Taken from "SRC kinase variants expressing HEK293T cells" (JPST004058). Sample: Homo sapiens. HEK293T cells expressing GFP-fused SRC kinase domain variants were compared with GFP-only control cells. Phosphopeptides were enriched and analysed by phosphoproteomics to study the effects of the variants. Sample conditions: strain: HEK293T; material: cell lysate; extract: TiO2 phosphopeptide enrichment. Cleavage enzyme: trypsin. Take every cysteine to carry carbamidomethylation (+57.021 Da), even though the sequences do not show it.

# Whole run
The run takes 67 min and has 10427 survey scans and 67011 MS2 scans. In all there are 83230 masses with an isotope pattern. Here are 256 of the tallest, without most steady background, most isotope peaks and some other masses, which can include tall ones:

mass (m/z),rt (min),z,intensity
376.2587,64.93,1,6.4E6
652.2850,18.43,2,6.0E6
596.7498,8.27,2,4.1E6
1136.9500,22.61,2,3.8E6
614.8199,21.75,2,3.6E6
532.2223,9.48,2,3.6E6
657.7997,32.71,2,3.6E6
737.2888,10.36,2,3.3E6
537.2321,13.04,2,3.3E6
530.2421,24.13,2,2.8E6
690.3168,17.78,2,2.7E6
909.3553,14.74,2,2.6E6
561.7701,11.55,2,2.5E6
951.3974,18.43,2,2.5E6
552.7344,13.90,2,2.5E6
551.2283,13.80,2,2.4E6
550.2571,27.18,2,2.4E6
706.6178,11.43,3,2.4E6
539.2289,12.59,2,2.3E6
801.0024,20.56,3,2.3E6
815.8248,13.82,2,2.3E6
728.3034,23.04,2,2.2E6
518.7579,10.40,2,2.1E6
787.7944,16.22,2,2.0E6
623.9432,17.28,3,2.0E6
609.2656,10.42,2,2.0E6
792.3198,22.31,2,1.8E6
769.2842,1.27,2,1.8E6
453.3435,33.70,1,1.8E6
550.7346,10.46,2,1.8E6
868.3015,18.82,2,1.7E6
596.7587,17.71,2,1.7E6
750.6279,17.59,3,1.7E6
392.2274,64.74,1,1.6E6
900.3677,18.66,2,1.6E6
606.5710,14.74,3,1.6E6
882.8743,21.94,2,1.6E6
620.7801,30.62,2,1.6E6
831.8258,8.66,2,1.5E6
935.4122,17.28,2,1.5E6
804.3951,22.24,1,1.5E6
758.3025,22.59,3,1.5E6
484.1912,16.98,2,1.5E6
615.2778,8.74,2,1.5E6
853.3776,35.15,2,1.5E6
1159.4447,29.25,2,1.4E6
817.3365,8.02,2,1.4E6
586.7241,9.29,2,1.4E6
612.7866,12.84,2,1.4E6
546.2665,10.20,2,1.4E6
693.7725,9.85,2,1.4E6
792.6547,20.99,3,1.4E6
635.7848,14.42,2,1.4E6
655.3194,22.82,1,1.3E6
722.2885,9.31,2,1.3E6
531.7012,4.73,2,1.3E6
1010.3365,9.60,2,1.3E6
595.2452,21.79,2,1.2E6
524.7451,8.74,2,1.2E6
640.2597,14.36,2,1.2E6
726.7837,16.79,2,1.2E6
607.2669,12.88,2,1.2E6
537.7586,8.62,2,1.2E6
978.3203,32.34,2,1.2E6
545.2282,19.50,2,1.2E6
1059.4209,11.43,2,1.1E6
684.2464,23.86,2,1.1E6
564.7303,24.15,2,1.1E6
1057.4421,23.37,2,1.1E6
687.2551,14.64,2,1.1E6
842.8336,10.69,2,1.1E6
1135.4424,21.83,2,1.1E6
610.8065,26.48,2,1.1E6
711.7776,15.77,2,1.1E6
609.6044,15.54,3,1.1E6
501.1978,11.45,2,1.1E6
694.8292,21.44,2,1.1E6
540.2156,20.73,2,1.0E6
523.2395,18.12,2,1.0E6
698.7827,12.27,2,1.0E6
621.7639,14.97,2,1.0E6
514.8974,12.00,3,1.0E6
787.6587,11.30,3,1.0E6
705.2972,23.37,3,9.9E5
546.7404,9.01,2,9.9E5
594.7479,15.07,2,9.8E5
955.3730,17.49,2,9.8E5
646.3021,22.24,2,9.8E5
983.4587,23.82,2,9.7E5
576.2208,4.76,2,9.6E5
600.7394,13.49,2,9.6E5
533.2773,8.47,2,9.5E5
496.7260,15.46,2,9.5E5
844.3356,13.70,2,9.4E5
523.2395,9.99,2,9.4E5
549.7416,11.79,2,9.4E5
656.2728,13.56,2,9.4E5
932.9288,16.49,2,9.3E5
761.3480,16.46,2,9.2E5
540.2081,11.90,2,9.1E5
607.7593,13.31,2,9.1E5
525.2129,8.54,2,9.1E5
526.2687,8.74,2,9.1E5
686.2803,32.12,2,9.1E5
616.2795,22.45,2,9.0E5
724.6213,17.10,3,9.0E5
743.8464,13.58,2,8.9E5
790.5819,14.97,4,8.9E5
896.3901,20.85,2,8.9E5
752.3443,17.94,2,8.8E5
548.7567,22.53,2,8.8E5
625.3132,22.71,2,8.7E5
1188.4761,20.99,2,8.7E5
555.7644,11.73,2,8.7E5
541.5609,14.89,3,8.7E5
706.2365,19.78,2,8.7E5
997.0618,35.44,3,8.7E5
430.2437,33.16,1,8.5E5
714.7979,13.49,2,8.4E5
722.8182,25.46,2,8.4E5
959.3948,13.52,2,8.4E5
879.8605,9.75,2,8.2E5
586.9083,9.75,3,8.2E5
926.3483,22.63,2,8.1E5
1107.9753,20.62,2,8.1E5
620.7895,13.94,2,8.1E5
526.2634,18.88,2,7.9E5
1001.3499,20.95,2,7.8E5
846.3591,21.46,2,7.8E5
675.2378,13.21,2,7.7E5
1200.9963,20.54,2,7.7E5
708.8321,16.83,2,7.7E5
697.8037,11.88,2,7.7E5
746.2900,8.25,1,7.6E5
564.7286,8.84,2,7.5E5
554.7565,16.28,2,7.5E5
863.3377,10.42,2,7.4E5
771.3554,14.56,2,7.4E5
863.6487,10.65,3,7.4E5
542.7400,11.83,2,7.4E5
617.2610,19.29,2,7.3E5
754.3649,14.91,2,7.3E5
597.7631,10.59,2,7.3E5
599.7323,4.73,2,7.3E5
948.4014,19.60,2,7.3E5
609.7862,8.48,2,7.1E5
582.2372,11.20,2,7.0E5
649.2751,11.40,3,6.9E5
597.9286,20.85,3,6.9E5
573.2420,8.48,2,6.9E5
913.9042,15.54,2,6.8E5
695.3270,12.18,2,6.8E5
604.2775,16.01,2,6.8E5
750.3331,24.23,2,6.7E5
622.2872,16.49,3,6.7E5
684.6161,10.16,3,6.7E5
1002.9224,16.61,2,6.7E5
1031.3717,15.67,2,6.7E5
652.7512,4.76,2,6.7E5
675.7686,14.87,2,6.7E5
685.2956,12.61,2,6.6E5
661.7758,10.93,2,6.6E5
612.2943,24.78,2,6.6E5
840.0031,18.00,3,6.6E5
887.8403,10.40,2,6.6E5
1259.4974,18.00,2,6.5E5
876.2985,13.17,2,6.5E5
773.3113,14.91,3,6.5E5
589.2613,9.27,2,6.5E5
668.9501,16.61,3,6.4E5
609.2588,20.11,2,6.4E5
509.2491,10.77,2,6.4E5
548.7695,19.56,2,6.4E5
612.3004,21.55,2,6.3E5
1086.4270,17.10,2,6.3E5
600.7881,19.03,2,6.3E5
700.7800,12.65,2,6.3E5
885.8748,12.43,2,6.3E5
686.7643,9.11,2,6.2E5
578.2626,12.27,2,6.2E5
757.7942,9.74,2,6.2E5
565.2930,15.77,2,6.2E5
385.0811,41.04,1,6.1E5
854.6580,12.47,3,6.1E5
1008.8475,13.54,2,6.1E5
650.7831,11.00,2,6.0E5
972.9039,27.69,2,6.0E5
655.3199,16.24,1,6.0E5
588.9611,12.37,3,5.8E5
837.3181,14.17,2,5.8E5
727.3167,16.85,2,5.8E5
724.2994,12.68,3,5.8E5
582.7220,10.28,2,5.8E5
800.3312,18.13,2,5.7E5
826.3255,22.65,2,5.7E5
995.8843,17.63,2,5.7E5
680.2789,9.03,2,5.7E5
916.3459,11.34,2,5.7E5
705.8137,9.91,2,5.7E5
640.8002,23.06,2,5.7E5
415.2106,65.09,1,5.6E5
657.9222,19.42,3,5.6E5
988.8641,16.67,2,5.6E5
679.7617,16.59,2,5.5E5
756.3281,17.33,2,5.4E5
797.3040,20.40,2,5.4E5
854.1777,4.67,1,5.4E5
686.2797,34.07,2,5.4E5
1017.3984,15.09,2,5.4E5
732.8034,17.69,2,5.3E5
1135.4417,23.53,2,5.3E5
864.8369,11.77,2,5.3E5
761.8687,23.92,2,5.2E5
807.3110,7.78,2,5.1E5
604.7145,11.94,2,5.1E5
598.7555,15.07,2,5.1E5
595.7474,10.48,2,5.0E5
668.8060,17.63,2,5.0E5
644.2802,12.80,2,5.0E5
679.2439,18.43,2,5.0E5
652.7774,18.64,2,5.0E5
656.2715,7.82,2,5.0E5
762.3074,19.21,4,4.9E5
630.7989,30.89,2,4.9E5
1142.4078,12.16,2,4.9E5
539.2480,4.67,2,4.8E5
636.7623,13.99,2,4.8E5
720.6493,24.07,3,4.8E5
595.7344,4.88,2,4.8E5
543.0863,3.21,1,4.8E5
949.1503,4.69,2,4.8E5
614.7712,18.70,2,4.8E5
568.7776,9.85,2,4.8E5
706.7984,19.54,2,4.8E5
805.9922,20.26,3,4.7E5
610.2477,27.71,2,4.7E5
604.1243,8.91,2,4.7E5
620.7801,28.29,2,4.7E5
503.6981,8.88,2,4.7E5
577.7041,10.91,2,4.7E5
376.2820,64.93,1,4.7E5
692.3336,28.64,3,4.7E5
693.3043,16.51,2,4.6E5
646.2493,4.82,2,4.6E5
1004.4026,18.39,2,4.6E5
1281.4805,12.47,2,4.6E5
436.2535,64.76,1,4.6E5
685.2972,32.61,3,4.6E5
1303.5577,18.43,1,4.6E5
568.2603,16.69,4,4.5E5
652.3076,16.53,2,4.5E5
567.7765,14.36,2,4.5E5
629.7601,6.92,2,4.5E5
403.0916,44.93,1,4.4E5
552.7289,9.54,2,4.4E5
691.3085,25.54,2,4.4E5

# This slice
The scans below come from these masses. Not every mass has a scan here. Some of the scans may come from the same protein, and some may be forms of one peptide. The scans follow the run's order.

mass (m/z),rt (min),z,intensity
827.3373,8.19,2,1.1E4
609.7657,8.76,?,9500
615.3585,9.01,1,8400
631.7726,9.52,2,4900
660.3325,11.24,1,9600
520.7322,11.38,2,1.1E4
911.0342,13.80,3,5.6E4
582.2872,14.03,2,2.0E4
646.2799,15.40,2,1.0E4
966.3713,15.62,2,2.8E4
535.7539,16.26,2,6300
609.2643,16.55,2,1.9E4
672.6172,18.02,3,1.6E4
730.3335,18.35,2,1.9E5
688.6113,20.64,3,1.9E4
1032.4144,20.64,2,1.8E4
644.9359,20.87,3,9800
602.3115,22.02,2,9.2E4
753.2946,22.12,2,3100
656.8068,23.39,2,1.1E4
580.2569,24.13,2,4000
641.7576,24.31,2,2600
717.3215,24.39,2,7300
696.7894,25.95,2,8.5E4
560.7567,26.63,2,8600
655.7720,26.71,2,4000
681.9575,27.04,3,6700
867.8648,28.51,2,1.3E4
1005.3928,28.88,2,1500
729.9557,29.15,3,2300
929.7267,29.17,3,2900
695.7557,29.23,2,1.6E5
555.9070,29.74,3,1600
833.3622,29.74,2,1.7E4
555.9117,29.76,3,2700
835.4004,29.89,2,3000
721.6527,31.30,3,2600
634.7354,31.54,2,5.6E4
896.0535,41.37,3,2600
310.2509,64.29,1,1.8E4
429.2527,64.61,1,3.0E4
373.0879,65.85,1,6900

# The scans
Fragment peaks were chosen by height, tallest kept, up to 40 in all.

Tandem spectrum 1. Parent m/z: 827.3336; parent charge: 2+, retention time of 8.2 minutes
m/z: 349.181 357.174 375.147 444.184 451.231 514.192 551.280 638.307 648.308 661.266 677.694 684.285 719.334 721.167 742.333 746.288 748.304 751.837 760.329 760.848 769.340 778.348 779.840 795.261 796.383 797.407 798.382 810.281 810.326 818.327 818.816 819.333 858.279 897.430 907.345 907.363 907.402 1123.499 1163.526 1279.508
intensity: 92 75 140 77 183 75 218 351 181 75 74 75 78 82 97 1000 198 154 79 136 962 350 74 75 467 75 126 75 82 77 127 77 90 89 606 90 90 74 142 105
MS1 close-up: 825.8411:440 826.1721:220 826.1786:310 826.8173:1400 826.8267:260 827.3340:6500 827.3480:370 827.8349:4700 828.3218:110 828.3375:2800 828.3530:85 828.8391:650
Proposed peptide: TGSESS[Phospho]QTGTSTTSSR, 50%; or TGSES[Phospho]SQTGTSTTSSR, 35%
The fragments leave the site open.
Ions assigned under the best match:
m/z 349.181: y3 +SSR
m/z 551.280: y5 +TT
m/z 638.307: y6 +S
m/z 796.383: y8 +GT
m/z 897.430: y9 +T
m/z 1279.508: y12 +SS[Phospho]Q
m/z 748.304: y14^2+ +SE
m/z 375.147: b4
m/z 858.279: b8
m/z 778.348: precursor-H3PO4^2+
m/z 818.327: precursor-H2O^2+
m/z 818.816: precursor-NH3^2+

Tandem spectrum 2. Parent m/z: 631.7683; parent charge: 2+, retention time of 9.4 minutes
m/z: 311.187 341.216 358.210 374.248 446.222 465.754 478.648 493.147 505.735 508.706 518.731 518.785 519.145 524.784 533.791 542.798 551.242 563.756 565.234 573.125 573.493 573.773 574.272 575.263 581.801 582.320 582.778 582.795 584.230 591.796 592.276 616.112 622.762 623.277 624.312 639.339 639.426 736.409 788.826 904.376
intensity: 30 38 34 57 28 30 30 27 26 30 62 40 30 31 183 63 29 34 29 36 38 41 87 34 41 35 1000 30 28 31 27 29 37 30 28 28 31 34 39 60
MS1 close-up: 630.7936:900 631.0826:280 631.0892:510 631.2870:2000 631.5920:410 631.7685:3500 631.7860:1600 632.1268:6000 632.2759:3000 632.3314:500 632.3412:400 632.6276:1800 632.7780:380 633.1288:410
Proposed peptide: RS[Phospho]PSVDS[Phospho]ARK, 50%; or RSPS[Phospho]VDS[Phospho]ARK, 10%
The fragments leave the site open.
Ions assigned under the best match:
m/z 374.248: y3 +ARK
m/z 624.312: b6-H3PO4
m/z 582.778: precursor-H3PO4^2+
m/z 622.762: precursor-H2O^2+

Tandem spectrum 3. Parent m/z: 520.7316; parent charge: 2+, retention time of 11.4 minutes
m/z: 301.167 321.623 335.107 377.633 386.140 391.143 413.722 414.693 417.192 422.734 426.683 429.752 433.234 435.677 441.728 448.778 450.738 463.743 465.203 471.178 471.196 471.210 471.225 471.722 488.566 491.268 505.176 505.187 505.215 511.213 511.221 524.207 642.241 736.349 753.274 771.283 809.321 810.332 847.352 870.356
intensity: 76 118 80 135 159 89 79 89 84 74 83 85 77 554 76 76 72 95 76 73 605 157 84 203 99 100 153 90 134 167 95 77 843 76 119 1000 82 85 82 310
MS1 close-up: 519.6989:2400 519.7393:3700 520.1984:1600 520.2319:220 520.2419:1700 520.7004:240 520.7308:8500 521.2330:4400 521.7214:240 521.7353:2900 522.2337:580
Proposed peptide: VAVEHSY[Phospho]R, 98%
Ions assigned:
m/z 505.176: y3 +SY[Phospho]R
m/z 642.241: y4 +H
m/z 321.623: y4^2+
m/z 771.283: y5 +E
m/z 386.140: y5^2+
m/z 870.356: y6 +V
m/z 435.677: y6^2+
m/z 471.196: y7^2+ +A
m/z 753.274: y5-H2O
m/z 377.633: y5-NH3^2+

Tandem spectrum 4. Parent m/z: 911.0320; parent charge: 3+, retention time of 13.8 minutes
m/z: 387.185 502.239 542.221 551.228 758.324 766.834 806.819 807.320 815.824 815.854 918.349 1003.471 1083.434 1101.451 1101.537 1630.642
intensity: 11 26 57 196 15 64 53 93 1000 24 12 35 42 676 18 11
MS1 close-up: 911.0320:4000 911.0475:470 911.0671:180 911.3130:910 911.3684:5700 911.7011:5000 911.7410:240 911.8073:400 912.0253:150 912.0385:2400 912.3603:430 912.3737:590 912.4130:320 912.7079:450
Proposed peptide: not identified

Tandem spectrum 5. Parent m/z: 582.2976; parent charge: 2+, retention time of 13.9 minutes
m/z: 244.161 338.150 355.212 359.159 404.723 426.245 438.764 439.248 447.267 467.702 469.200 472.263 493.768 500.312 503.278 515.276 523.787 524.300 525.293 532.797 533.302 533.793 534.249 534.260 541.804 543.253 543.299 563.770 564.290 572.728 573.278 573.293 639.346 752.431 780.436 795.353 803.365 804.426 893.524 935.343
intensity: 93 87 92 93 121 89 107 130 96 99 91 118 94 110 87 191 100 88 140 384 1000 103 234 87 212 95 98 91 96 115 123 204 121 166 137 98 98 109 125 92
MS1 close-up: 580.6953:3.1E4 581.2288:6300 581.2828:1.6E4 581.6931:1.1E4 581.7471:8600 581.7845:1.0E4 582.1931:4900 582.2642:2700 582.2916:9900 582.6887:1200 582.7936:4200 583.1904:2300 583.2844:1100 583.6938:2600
Proposed peptide: ATLS[Phospho]NPKPQK, 90%
Ions assigned:
m/z 500.312: y4
m/z 780.436: y7-H3PO4
m/z 893.524: y8-H3PO4
m/z 447.267: y8-H3PO4^2+
m/z 533.302: precursor-H3PO4^2+
m/z 573.293: precursor-H2O^2+

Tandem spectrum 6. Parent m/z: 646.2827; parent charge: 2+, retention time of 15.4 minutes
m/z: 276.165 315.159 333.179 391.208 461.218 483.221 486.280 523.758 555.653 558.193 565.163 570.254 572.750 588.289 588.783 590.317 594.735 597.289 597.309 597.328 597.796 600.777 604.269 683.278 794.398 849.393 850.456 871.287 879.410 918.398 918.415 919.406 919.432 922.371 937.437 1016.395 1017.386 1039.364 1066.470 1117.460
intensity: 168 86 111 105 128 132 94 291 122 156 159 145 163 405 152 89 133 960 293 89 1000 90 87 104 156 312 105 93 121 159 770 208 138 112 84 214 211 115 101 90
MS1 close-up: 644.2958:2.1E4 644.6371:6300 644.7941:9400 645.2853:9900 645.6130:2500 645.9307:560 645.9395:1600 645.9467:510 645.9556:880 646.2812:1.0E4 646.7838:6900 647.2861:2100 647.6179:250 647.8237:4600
Proposed peptide: FKS[Phospho]DSGSLGDAK, 95%
Ions assigned:
m/z 333.179: y3 +DAK
m/z 590.317: y6 +SLG
m/z 849.393: y9 +DSG
m/z 1016.395: y10 +S[Phospho]
m/z 572.750: y11^2+ +K
m/z 558.193: b4
m/z 918.415: y10-H3PO4
m/z 523.758: y11-H3PO4^2+
m/z 604.269: b6-H3PO4
m/z 597.289: precursor-H3PO4^2+
m/z 597.796: precursor-H3PO4^2+ isotope

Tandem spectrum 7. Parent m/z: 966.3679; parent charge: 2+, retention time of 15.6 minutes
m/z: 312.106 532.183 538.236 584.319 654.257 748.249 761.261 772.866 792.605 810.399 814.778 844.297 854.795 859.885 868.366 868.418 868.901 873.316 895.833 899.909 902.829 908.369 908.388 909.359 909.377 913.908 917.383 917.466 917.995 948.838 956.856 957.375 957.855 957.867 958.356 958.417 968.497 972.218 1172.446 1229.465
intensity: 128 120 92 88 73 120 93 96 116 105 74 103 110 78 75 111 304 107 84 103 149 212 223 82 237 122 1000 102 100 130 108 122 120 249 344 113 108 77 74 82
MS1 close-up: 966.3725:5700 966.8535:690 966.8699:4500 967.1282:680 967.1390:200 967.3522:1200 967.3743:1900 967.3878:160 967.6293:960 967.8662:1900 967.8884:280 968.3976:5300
Proposed peptide: no peptide assigned

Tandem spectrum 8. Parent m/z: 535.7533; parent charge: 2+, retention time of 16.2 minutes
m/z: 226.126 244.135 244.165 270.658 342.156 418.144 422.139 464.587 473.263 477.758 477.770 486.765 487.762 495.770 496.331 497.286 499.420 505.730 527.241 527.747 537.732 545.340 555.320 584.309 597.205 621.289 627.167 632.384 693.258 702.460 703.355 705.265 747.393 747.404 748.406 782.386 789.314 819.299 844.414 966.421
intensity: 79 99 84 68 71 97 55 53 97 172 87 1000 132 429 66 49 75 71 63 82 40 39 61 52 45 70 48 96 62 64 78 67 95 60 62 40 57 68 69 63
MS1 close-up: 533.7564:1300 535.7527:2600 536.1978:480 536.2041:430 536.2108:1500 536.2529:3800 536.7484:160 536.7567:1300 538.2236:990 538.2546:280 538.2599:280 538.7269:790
Proposed peptide: RS[Phospho]DSAISVR, 95%
Ions assigned:
m/z 545.340: y5
m/z 632.384: y6 +S
m/z 747.404: y7 +D
m/z 597.205: b5
m/z 226.126: b2-H3PO4
m/z 693.258: b6-NH3
m/z 486.765: precursor-H3PO4^2+
m/z 527.241: precursor-NH3^2+
m/z 527.747: precursor-NH3^2+ isotope

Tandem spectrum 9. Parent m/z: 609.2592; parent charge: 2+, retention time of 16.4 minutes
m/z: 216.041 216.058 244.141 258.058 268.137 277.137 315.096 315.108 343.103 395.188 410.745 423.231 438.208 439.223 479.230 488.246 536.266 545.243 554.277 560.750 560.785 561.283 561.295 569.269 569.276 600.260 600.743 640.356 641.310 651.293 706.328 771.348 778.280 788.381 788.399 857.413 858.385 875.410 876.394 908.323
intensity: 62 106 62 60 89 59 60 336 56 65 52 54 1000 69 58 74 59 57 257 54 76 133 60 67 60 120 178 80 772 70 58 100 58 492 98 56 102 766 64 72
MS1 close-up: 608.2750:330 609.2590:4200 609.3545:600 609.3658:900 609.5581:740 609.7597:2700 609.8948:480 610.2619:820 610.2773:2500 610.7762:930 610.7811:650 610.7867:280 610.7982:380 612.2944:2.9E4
Proposed peptide: Y[Phospho]VSFSNHQR, 99%
Ions assigned:
m/z 554.277: y4
m/z 641.310: y5 +S
m/z 788.381: y6 +F
m/z 875.410: y7 +S
m/z 438.208: y7^2+
m/z 343.103: b2 +Y[Phospho]V
m/z 778.280: b6
m/z 536.266: y4-H2O
m/z 771.348: y6-NH3
m/z 858.385: y7-NH3
m/z 479.230: y8-NH3^2+
m/z 216.041: a1
m/z 315.108: a2
m/z 600.743: precursor-NH3^2+

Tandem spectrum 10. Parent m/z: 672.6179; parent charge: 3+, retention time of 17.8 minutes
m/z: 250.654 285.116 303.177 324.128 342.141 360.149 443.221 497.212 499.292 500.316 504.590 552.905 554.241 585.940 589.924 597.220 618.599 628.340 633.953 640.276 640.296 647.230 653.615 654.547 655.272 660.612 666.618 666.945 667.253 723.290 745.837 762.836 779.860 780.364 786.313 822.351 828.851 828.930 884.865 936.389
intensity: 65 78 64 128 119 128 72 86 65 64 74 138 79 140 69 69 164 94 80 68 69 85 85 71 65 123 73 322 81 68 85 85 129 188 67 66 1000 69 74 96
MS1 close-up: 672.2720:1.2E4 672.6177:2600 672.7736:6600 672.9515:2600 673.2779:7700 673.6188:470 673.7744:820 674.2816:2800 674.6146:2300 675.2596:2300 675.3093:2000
Proposed peptide: GSSQPNLSTSHS[Phospho]EQEYGK, 35%; or GSSQPNLSTS[Phospho]HSEQEYGK, 10%; or GSSQPNLS[Phospho]TSHSEQEYGK, 5%
The fragments leave the site open.
Ions assigned under the best match:
m/z 723.290: y12^2+
m/z 828.851: y14^2+ +PN
m/z 936.389: y16^2+ +SQ
m/z 360.149: b4
m/z 822.351: y7-H3PO4
m/z 779.860: y14-H3PO4^2+
m/z 342.141: b4-H2O
m/z 666.618: precursor-H2O^3+
m/z 666.945: precursor-NH3^3+
m/z 780.364: y14-H3PO4^2+ isotope

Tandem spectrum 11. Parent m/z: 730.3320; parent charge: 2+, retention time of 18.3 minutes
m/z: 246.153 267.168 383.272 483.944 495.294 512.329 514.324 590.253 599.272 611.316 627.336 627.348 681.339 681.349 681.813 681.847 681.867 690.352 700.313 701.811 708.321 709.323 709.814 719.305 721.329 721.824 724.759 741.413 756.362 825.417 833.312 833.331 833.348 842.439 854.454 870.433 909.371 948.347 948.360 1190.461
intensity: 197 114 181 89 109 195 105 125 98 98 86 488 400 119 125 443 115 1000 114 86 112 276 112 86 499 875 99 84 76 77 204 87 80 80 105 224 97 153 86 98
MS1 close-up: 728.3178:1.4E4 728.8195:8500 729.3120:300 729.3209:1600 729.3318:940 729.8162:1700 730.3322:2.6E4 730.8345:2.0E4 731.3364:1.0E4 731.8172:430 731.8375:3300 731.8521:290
Proposed peptide: RLIEDNEY[Phospho]TAR, 90%; or RLIEDNEYT[Phospho]AR, 10%
The fragments leave the site open.
Ions assigned under the best match:
m/z 246.153: y2 +AR
m/z 833.312: y6
m/z 948.347: y7 +D
m/z 1190.461: y9 +IE
m/z 383.272: b3 +RLI
m/z 512.329: b4 +E
m/z 627.348: b5 +D
m/z 870.433: b7 +NE
m/z 495.294: b4-NH3
m/z 842.439: a7
m/z 681.339: precursor-H3PO4^2+
m/z 721.329: precursor-H2O^2+
m/z 721.824: precursor-NH3^2+
m/z 681.847: precursor-H3PO4^2+ isotope

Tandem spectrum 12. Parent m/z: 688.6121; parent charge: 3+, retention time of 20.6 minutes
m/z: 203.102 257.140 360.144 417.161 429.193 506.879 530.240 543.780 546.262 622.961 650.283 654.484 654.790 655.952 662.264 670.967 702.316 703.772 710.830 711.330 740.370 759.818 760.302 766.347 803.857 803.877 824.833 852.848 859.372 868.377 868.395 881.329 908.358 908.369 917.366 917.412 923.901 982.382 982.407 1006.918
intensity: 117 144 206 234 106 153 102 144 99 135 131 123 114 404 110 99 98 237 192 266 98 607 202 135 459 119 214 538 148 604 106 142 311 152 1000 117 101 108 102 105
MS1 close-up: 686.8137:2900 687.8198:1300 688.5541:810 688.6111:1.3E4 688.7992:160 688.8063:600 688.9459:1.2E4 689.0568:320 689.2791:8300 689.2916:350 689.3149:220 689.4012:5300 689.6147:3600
Proposed peptide: TEEGEIDYS[Phospho]AEEGENRR, 90%
Ions assigned:
m/z 759.818: y12^2+
m/z 852.848: y14^2+ +GE
m/z 917.366: y15^2+ +E
m/z 360.144: b3 +TEE
m/z 417.161: b4 +G
m/z 710.830: y12-H3PO4^2+
m/z 803.857: y14-H3PO4^2+
m/z 868.377: y15-H3PO4^2+
m/z 908.358: y15-H2O^2+
m/z 203.102: a2
m/z 655.952: precursor-H3PO4^3+
m/z 711.330: y12-H3PO4^2+ isotope

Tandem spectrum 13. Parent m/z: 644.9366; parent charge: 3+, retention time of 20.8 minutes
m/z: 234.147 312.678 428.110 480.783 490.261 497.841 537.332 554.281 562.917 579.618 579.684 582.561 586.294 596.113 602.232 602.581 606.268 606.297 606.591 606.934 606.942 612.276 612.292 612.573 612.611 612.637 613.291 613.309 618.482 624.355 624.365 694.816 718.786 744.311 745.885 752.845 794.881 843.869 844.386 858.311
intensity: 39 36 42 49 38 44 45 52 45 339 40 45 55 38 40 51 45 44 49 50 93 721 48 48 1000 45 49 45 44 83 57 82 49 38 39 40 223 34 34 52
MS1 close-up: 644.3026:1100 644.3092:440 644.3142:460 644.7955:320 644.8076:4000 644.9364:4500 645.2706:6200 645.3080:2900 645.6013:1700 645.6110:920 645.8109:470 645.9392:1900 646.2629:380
Proposed peptide: DMSLKDS[Phospho]GS[Phospho]DLSHRPK, 55%; or DMS[Phospho]LKDSGS[Phospho]DLSHRPK, 15%; or DMS[Phospho]LKDS[Phospho]GSDLSHRPK, 10%; or DMSLKDSGS[Phospho]DLS[Phospho]HRPK, 5%
The fragments leave the site open.
Ions assigned under the best match:
m/z 537.332: y4
m/z 624.355: y5 +S
m/z 312.678: y5^2+
m/z 843.869: y14^2+
m/z 562.917: y14^3+
m/z 606.591: y15^3+ +M
m/z 694.816: y12-H3PO4^2+
m/z 794.881: y14-H3PO4^2+
m/z 612.276: precursor-H3PO4^3+
m/z 612.611: precursor-H3PO4^3+ isotope

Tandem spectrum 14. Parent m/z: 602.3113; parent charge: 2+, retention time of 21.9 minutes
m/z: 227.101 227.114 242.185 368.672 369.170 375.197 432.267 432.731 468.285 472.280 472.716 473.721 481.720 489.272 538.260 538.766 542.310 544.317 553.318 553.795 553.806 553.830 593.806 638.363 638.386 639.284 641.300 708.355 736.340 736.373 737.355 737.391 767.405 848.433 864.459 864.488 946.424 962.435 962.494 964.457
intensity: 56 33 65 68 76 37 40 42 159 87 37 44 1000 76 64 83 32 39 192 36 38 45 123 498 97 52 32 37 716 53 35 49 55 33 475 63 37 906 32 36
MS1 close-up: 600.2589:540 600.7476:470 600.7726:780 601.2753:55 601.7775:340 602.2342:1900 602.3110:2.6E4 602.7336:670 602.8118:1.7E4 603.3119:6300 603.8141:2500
Proposed peptide: KIPEPS[Phospho]PVTR, 95%; or KIPEPSPVT[Phospho]R, 5%
The fragments leave the site open.
Ions assigned under the best match:
m/z 472.280: y4
m/z 639.284: y5 +S[Phospho]
m/z 736.340: y6 +P
m/z 368.672: y6^2+
m/z 962.435: y8 +PE
m/z 481.720: y8^2+
m/z 538.260: y9^2+ +I
m/z 242.185: b2 +KI
m/z 468.285: b4 +PE
m/z 638.363: y6-H3PO4
m/z 767.405: y7-H3PO4
m/z 864.459: y8-H3PO4
m/z 432.731: y8-H3PO4^2+
m/z 472.716: y8-H2O^2+
m/z 489.272: y9-H3PO4^2+
m/z 553.318: precursor-H3PO4^2+
m/z 227.101: int. PE
m/z 538.766: y9^2+ isotope

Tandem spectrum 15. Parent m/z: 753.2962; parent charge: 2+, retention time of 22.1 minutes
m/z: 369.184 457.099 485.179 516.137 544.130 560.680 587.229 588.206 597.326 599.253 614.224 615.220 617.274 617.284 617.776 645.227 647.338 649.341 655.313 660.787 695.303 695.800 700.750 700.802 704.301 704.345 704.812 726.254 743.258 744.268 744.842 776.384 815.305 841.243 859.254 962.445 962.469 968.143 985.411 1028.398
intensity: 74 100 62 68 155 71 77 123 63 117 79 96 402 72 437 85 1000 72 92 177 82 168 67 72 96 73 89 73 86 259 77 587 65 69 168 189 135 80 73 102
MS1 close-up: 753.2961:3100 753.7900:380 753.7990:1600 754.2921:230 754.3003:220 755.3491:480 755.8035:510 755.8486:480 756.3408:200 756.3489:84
Proposed peptide: SSS[Phospho]DSWEPTSAGSK, 70%; or SSSDS[Phospho]WEPTSAGSK, 10%; or SS[Phospho]SDSWEPTSAGSK, 5%
The fragments leave the site open.
Ions assigned under the best match:
m/z 647.338: y7
m/z 776.384: y8 +E
m/z 962.469: y9 +W
m/z 457.099: b4
m/z 544.130: b5 +S
m/z 859.254: b7 +WE
m/z 617.274: y12-H3PO4^2+
m/z 660.787: y13-H3PO4^2+
m/z 841.243: b7-H2O
m/z 516.137: a5
m/z 704.301: precursor-H3PO4^2+
m/z 617.776: y12-H3PO4^2+ isotope

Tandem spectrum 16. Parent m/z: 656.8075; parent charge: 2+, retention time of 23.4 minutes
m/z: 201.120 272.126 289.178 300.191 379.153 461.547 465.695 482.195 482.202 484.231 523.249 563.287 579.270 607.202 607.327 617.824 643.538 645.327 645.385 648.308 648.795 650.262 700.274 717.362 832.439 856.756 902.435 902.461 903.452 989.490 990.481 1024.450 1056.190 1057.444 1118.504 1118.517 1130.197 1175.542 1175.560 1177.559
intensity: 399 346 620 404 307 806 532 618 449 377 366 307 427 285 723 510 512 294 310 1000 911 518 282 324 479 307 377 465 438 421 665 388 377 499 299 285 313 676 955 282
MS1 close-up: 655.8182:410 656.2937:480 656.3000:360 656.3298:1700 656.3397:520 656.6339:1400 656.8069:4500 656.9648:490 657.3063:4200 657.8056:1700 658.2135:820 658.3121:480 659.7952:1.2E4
Proposed peptide: HGESAWNLENR, 99%
Ions assigned:
m/z 645.327: y5
m/z 902.435: y7 +AW
m/z 989.490: y8 +S
m/z 1118.517: y9 +E
m/z 1175.542: y10 +G
m/z 482.202: b5
m/z 1024.450: b9
m/z 579.270: y10-H2O^2+
m/z 650.262: b6-H2O

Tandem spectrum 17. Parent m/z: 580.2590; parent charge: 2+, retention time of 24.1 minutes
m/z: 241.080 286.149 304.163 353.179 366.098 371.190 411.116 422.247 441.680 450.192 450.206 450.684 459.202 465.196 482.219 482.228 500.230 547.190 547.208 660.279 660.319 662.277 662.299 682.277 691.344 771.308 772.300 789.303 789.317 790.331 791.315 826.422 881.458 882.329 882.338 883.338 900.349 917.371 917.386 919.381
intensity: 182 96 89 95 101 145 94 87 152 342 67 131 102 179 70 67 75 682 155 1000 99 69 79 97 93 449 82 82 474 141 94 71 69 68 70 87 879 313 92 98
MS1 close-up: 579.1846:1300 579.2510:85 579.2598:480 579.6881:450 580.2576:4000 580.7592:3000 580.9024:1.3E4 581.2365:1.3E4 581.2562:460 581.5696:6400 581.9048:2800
Proposed peptide: ELQELY[Phospho]ER, 99%
Ions assigned:
m/z 304.163: y2 +ER
m/z 547.190: y3 +Y[Phospho]
m/z 660.279: y4 +L
m/z 789.317: y5 +E
m/z 917.371: y6 +Q
m/z 371.190: b3 +ELQ
m/z 500.230: b4 +E
m/z 286.149: y2-H2O
m/z 771.308: y5-H2O
m/z 772.300: y5-NH3
m/z 900.349: y6-NH3
m/z 450.192: y6-H2O^2+
m/z 450.684: y6-NH3^2+
m/z 353.179: b3-H2O
m/z 482.228: b4-H2O

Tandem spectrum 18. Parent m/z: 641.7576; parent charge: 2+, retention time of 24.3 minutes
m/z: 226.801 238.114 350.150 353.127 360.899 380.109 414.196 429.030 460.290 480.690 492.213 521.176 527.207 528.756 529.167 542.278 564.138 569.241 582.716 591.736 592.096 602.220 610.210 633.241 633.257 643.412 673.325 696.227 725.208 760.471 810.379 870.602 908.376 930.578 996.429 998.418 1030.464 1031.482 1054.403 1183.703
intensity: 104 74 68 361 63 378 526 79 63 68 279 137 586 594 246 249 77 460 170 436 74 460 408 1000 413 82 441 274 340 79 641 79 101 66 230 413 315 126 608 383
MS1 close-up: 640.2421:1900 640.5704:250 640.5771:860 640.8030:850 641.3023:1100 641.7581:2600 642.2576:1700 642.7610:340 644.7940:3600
Proposed peptide: TQY[Phospho]HMGYFR, 95%
Ions assigned:
m/z 542.278: y4
m/z 673.325: y5 +M
m/z 810.379: y6 +H
m/z 527.207: y7^2+ +Y[Phospho]
m/z 610.210: b4
m/z 582.716: y8-NH3^2+
m/z 633.241: precursor-NH3^2+

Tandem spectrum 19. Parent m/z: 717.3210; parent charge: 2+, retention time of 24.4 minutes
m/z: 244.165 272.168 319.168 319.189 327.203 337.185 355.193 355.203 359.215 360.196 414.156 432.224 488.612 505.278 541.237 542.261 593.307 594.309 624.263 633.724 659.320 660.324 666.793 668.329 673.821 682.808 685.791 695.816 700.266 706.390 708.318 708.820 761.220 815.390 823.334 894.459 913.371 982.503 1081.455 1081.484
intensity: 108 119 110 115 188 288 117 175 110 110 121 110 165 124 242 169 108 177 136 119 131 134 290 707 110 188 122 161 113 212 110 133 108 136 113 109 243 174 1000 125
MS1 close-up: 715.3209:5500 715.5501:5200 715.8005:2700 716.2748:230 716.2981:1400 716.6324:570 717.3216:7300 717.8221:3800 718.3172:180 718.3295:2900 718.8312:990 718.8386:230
Proposed peptide: TPSSS[Phospho]STLAYSPR, 40%; or TPSS[Phospho]SSTLAYSPR, 25%; or TPS[Phospho]SSSTLAYSPR, 15%; or T[Phospho]PSSSSTLAYSPR, 5%
The fragments leave the site open.
Ions assigned under the best match:
m/z 272.168: y2 +PR
m/z 593.307: y5 +AYS
m/z 706.390: y6 +L
m/z 894.459: y8 +ST
m/z 666.793: y12^2+
m/z 823.334: b8-H2O
m/z 668.329: precursor-H3PO4^2+
m/z 708.318: precursor-H2O^2+
m/z 708.820: precursor-NH3^2+

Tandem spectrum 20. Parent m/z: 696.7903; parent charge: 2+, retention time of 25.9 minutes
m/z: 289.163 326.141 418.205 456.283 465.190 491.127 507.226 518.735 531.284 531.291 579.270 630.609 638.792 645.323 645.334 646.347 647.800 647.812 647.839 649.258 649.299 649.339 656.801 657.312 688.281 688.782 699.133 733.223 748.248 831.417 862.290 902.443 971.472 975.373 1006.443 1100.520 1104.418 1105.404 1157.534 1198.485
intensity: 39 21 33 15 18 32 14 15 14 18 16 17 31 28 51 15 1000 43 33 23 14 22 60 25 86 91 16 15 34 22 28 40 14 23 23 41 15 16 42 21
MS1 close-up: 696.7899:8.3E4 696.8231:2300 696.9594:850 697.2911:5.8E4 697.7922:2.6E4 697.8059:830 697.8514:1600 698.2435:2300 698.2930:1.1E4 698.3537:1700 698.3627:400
Against scan 16, the neutral mass is about 79.97 Da heavier. Shared peaks include that scan's y5 and y7. Shifted by that mass: that scan's b9 to 1104.418, y9 to 1198.485.
Proposed peptide: HGES[Phospho]AWNLENR, 99%
Ions assigned:
m/z 289.163: y2 +NR
m/z 418.205: y3 +E
m/z 531.291: y4 +L
m/z 645.334: y5 +N
m/z 831.417: y6 +W
m/z 902.443: y7 +A
m/z 1198.485: y9 +ES[Phospho]
m/z 491.127: b4
m/z 748.248: b6 +AW
m/z 862.290: b7 +N
m/z 975.373: b8 +L
m/z 1104.418: b9 +E
m/z 971.472: y8-H3PO4
m/z 1100.520: y9-H3PO4
m/z 1157.534: y10-H3PO4
m/z 579.270: y10-H3PO4^2+
m/z 1006.443: b9-H3PO4
m/z 647.800: precursor-H3PO4^2+
m/z 688.281: precursor-NH3^2+
m/z 688.782: precursor-NH3^2+ isotope

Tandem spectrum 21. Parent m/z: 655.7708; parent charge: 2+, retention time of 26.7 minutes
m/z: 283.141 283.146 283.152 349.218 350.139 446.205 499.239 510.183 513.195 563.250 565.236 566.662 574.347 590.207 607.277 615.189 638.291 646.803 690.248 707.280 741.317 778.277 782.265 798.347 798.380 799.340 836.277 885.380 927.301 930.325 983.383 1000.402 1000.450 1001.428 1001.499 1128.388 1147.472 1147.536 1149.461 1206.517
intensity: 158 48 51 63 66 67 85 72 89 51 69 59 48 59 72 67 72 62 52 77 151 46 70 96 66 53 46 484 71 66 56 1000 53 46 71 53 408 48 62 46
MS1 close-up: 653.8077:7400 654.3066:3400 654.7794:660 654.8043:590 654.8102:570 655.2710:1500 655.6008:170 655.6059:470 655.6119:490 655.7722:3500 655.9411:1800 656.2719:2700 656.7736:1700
Proposed peptide: YFDSGDYNMAK, 99%
Ions assigned:
m/z 741.317: y6
m/z 798.347: y7 +G
m/z 885.380: y8 +S
m/z 1000.402: y9 +D
m/z 1147.472: y10 +F
m/z 513.195: b4
m/z 446.205: y4-NH3
m/z 983.383: y9-NH3
m/z 565.236: y10-H2O^2+
m/z 283.146: a2

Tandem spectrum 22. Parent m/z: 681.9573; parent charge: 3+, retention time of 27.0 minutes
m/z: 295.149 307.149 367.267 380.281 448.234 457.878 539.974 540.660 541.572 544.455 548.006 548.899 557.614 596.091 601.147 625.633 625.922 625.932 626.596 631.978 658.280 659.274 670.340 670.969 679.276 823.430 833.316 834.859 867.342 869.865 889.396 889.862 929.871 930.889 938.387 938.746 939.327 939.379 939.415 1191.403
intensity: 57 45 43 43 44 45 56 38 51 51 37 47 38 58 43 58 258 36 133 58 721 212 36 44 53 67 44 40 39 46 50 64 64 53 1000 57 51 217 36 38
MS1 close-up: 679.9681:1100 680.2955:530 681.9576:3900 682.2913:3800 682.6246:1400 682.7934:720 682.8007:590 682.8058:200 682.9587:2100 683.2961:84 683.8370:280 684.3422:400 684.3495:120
Proposed peptide: APPLSSSTIHY[Phospho]ECVDCK, 50%; or APPLS[Phospho]SSTIHYECVDCK, 10%; or APPLSSS[Phospho]TIHYECVDCK, 10%; or APPLSS[Phospho]STIHYECVDCK, 10%
The fragments leave the site open.
Ions assigned under the best match:
m/z 307.149: y2 +CK
m/z 833.316: y13^2+
m/z 889.862: y14^2+ +L
m/z 938.387: y15^2+ +P
m/z 625.922: y15^3+
m/z 658.280: y16^3+ +P
m/z 929.871: y15-NH3^2+

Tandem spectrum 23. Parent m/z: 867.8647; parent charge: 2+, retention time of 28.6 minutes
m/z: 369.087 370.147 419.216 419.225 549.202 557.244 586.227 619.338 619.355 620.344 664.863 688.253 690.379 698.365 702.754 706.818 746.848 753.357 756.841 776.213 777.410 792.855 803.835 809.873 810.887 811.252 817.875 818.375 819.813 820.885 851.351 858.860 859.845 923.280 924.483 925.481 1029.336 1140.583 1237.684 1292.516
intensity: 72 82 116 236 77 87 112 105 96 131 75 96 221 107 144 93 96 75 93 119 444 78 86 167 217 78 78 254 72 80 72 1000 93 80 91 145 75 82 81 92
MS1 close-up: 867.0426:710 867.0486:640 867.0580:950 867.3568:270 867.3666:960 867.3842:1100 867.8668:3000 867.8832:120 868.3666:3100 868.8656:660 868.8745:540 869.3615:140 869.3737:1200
Proposed peptide: QPSSDS[Phospho]EFSASLAGSGK, 40%; or QPSS[Phospho]DSEFSASLAGSGK, 30%; or QPS[Phospho]SDSEFSASLAGSGK, 15%
The fragments leave the site open.
Ions assigned under the best match:
m/z 419.225: y5
m/z 619.338: y7 +SL
m/z 690.379: y8 +A
m/z 777.410: y9 +S
m/z 924.483: y10 +F
m/z 803.835: y16^2+
m/z 811.252: b7
m/z 858.860: precursor-H2O^2+

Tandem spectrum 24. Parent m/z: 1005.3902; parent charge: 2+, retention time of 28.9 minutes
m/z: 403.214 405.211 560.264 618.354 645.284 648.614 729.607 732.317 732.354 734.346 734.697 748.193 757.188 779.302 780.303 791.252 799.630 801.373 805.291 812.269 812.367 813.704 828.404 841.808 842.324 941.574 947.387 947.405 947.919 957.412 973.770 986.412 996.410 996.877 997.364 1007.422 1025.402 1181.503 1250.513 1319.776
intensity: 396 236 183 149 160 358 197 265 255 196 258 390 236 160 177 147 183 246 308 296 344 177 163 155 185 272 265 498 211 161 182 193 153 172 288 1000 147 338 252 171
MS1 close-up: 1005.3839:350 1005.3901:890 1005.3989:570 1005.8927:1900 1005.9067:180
Proposed peptide: SLNSSSSS[Phospho]PPSS[Phospho]PTMMPR, 20%; or SLNSSSS[Phospho]SPPSS[Phospho]PTMMPR, 15%; or S[Phospho]LNSSSSSPPSS[Phospho]PTMMPR, 5%; or SLNSSS[Phospho]SSPPSS[Phospho]PTMMPR, 5%
The fragments leave the site open.
Ions assigned under the best match:
m/z 403.214: y3 +MPR
m/z 732.354: y6 +PTM
m/z 801.373: y7-H3PO4
m/z 645.284: b7-H2O
m/z 732.317: b8-H3PO4
m/z 812.269: b8-H2O
m/z 996.877: precursor-NH3^2+

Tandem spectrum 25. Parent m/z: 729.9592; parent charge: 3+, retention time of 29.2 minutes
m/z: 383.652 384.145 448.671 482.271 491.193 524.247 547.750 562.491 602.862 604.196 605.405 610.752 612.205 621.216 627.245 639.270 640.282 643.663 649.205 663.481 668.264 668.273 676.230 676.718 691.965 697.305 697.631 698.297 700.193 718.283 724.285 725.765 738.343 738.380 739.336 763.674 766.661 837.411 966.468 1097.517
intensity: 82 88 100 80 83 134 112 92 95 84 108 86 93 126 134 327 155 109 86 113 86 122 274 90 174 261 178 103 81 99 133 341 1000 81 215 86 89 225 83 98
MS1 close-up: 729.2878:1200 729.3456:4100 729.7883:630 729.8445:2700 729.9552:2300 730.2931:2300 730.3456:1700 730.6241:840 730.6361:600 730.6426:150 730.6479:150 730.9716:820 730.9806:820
Proposed peptide: QTRS[Phospho]SGS[Phospho]ETEQVVDFSDR, 20%; or QTRSS[Phospho]GS[Phospho]ETEQVVDFSDR, 15%; or QTRS[Phospho]S[Phospho]GSETEQVVDFSDR, 10%; or QTRS[Phospho]SGSET[Phospho]EQVVDFSDR, 10%
The fragments leave the site open.
Ions assigned under the best match:
m/z 524.247: y4
m/z 639.270: y5 +D
m/z 738.343: y6 +V
m/z 837.411: y7 +V
m/z 547.750: y9^2+ +EQ
m/z 612.205: b10^2+
m/z 676.230: b11^2+ +Q
m/z 725.765: b12^2+ +V
m/z 383.652: b7-H3PO4^2+
m/z 627.245: b11-H3PO4^2+
m/z 697.305: precursor-H3PO4^3+
m/z 724.285: precursor-NH3^3+

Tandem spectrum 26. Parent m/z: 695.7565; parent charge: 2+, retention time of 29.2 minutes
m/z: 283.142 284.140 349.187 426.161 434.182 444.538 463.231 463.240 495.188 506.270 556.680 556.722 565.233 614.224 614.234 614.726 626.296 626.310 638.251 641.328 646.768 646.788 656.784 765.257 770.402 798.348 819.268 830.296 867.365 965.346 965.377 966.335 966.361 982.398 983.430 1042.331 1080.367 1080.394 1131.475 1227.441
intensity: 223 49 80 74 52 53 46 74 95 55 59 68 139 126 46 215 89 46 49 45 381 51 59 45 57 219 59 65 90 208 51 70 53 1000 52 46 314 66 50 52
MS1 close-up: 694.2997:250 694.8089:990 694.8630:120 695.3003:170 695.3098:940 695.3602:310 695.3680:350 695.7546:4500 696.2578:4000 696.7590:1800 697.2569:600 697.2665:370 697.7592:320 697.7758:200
Against scan 21, this peptide measures about 79.97 Da heavier. The peaks in common include scan 21's y7. Shifted by that mass: scan 21's y8 to 965.346, y9 to 1080.367, y10 to 1227.441.
Proposed peptide: YFDS[Phospho]GDYNMAK, 99%
Ions assigned:
m/z 349.187: y3 +MAK
m/z 463.231: y4 +N
m/z 626.296: y5 +Y
m/z 798.348: y7 +GD
m/z 965.346: y8 +S[Phospho]
m/z 1080.367: y9 +D
m/z 1227.441: y10 +F
m/z 614.224: y10^2+
m/z 426.161: b3 +YFD
m/z 1042.331: b8
m/z 867.365: y8-H3PO4
m/z 434.182: y8-H3PO4^2+
m/z 982.398: y9-H3PO4
m/z 565.233: y10-H3PO4^2+
m/z 495.188: b4-H3PO4
m/z 830.296: b7-H3PO4
m/z 283.142: a2
m/z 646.768: precursor-H3PO4^2+

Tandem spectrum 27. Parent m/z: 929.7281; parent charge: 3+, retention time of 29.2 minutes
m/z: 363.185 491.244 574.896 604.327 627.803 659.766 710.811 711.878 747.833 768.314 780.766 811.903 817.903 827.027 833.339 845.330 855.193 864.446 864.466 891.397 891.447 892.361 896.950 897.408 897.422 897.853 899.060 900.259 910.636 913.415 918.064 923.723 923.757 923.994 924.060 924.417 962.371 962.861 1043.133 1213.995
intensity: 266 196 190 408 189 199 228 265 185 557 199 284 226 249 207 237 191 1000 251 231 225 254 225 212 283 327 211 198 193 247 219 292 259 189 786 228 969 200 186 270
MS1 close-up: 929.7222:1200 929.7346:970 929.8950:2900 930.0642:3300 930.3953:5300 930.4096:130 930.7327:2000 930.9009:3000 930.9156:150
Proposed peptide: LPQQDHTTTTDS[Phospho]EMEEPYLQESK, 25%; or LPQQDHT[Phospho]TTTDSEMEEPYLQESK, 20%; or LPQQDHTT[Phospho]TTDSEMEEPYLQESK, 15%; or LPQQDHTTT[Phospho]TDSEMEEPYLQESK, 15%
The fragments leave the site open.
Ions assigned under the best match:
m/z 363.185: y3 +ESK
m/z 491.244: y4 +Q
m/z 604.327: y5 +L
m/z 864.446: y7 +PY
m/z 833.339: b14^2+
m/z 897.853: b15^2+ +E
m/z 962.371: b16^2+ +E
m/z 923.723: precursor-H2O^3+
m/z 924.060: precursor-NH3^3+

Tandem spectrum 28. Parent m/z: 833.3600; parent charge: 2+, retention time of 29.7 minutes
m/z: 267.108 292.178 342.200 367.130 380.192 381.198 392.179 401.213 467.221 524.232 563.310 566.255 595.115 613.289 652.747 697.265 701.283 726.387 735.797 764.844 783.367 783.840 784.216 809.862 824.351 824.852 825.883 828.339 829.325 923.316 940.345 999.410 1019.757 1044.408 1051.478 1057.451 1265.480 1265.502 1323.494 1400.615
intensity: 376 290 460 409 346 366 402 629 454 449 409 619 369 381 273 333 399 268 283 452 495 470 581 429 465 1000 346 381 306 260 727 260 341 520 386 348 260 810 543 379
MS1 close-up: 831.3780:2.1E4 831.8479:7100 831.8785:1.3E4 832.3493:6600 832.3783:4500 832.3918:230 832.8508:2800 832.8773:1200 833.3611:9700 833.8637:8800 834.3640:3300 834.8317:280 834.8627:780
Proposed peptide: HELSTEY[Phospho]IPDPER, 90%; or HELST[Phospho]EYIPDPER, 5%
The fragments leave the site open.
Ions assigned under the best match:
m/z 401.213: y3 +PER
m/z 613.289: y5 +PD
m/z 726.387: y6 +I
m/z 764.844: y12^2+
m/z 267.108: b2 +HE
m/z 380.192: b3 +L
m/z 467.221: b4 +S
m/z 940.345: b7 +TEY[Phospho]
m/z 1265.502: b10 +IPD
m/z 824.351: precursor-H2O^2+
m/z 824.852: precursor-NH3^2+

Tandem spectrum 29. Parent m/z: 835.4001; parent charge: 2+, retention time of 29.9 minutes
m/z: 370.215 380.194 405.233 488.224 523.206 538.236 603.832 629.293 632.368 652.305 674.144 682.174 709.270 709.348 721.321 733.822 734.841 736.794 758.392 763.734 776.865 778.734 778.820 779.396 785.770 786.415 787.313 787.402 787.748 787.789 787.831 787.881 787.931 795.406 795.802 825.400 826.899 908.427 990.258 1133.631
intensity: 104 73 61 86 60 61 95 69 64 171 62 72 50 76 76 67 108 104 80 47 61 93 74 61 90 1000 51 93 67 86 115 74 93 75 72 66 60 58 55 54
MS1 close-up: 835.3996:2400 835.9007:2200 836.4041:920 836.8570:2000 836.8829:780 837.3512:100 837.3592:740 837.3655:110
Proposed peptide: RVNSGDT[Phospho]EVGSSLLR, 30%; or RVNS[Phospho]GDTEVGSSLLR, 25%
The fragments leave the site open.
Ions assigned under the best match:
m/z 632.368: y6
m/z 370.215: b3 +RVN
m/z 629.293: b6 +SGD
m/z 786.415: precursor-H3PO4^2+
m/z 826.899: precursor-NH3^2+

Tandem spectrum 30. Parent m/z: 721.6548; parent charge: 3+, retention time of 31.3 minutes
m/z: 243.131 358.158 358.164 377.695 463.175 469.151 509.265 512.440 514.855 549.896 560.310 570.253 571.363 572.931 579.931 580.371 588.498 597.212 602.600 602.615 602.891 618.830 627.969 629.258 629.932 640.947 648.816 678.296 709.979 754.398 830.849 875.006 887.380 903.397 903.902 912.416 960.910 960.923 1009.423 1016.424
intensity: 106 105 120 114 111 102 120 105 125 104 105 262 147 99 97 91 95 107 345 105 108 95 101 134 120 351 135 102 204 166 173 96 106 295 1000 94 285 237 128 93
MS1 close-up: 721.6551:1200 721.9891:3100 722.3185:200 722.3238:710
Proposed peptide: IEDPQYGTY[Phospho]YVDHLNQK, 25%; or IEDPQYGTYY[Phospho]VDHLNQK, 25%; or IEDPQY[Phospho]GTYYVDHLNQK, 10%
The fragments leave the site open.
Ions assigned under the best match:
m/z 754.398: y6
m/z 377.695: y6^2+
m/z 903.397: y14^2+
m/z 602.600: y14^3+
m/z 960.910: y15^2+ +D
m/z 640.947: y15^3+
m/z 243.131: b2 +IE
m/z 358.158: b3 +D
m/z 1016.424: y16-H2O^2+
m/z 887.380: b8-NH3

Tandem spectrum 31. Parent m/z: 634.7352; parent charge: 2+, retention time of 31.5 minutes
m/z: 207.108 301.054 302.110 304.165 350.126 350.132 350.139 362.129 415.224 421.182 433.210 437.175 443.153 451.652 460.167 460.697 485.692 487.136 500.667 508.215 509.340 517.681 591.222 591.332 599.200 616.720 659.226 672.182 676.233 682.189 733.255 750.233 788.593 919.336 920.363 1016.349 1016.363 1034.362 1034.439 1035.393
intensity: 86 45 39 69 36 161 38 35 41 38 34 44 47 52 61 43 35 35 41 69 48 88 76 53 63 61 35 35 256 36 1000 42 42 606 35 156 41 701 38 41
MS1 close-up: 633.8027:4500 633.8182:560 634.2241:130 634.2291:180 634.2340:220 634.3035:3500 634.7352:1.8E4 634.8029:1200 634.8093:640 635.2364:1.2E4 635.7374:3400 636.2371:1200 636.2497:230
Proposed peptide: SFDWGY[Phospho]EER, 99%
Ions assigned:
m/z 304.165: y2 +ER
m/z 433.210: y3 +E
m/z 676.233: y4 +Y[Phospho]
m/z 733.255: y5 +G
m/z 919.336: y6 +W
m/z 460.167: y6^2+
m/z 1034.362: y7 +D
m/z 517.681: y7^2+
m/z 591.222: y8^2+ +F
m/z 350.132: b3 +SFD
m/z 451.652: y6-NH3^2+
m/z 1016.349: y7-H2O
m/z 487.136: int. WGY[Phospho]

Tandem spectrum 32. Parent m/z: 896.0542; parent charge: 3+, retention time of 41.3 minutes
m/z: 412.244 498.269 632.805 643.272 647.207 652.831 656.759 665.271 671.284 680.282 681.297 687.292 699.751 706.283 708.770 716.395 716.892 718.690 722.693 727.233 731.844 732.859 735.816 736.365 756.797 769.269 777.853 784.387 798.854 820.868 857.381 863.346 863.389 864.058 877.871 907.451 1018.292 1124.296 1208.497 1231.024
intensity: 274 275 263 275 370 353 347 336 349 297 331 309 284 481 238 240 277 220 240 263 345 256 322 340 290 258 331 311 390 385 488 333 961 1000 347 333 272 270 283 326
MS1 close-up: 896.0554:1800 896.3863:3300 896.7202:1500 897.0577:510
Proposed peptide: unassigned

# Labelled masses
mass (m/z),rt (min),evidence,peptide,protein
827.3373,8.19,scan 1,TGSESS[Phospho]QTGTSTTSSR (site uncertain),EIF4B
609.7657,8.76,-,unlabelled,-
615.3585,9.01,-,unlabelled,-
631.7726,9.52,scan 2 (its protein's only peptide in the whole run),RS[Phospho]PSVDS[Phospho]ARK (uncertain),"ARVCF, if the peptide is right (rests on one peptide)"
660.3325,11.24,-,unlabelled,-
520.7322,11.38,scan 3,VAVEHSY[Phospho]R,ZNF574
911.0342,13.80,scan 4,unlabelled,-
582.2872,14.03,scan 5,ATLS[Phospho]NPKPQK,CHAMP1
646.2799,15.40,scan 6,FKS[Phospho]DSGSLGDAK,ARHGAP21
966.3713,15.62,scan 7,unlabelled,-
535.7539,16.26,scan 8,RS[Phospho]DSAISVR,TRAF7
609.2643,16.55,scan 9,Y[Phospho]VSFSNHQR,ZNF587B (or a close relative)
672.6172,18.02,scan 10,GSSQPNLSTSHS[Phospho]EQEYGK (only a guess),"EPN2 (or a close relative), if the peptide is right"
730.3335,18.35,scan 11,RLIEDNEY[Phospho]TAR (site uncertain),YES1 (or a close relative)
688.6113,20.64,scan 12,TEEGEIDYS[Phospho]AEEGENRR,HNRNPLL
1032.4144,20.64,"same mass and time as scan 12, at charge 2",TEEGEIDYS[Phospho]AEEGENRR,HNRNPLL
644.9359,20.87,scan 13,DMSLKDS[Phospho]GS[Phospho]DLSHRPK (site uncertain),KAT7
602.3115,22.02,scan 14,KIPEPS[Phospho]PVTR (site uncertain),KIF21A
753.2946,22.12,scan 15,SSS[Phospho]DSWEPTSAGSK (site uncertain),SLF2
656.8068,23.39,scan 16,HGESAWNLENR,PGAM1
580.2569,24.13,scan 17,ELQELY[Phospho]ER,WNK3
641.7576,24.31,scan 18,TQY[Phospho]HMGYFR,HPF1
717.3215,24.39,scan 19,TPSSS[Phospho]STLAYSPR (site uncertain),TRAF7
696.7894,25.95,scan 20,HGES[Phospho]AWNLENR,PGAM1
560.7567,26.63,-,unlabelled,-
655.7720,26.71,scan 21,YFDSGDYNMAK,ARPP19 (or a close relative)
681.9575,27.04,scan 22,APPLSSSTIHY[Phospho]ECVDCK (uncertain),"ZNF574, if the peptide is right"
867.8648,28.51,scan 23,QPSSDS[Phospho]EFSASLAGSGK (site uncertain),WNK3
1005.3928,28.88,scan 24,SLNSSSSS[Phospho]PPSS[Phospho]PTMMPR (only a guess),"MAP3K21, if the peptide is right"
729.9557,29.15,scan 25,QTRS[Phospho]SGS[Phospho]ETEQVVDFSDR (only a guess),"KAT7, if the peptide is right"
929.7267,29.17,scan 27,LPQQDHTTTTDS[Phospho]EMEEPYLQESK (only a guess),"PHC2, if the peptide is right"
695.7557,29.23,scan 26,YFDS[Phospho]GDYNMAK,ARPP19 (or a close relative)
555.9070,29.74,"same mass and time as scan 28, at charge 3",HELSTEY[Phospho]IPDPER (site uncertain),PDCD11
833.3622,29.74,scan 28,HELSTEY[Phospho]IPDPER (site uncertain),PDCD11
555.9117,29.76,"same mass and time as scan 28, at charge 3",HELSTEY[Phospho]IPDPER (site uncertain),PDCD11
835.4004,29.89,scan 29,RVNSGDT[Phospho]EVGSSLLR (only a guess),"MYCBP2, if the peptide is right"
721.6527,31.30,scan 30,IEDPQYGTY[Phospho]YVDHLNQK (only a guess),"MAGI3, if the peptide is right"
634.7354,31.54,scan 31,SFDWGY[Phospho]EER,NELFE
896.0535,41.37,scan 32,unlabelled,-
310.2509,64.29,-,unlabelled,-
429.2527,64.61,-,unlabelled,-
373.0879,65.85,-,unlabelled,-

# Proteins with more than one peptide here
- Scans 8 and 19: 2 peptides of E3 ubiquitin-protein ligase TRAF7 (TRAF7, Q6Q0C0). These scans cover residues 59-71 and 85-93 of its 670 residues.
- Scans 17 and 23: 2 peptides of Serine/threonine-protein kinase WNK3 (WNK3, Q9BYP7). These scans cover residues 1468-1484 and 1558-1565 of its 1800 residues.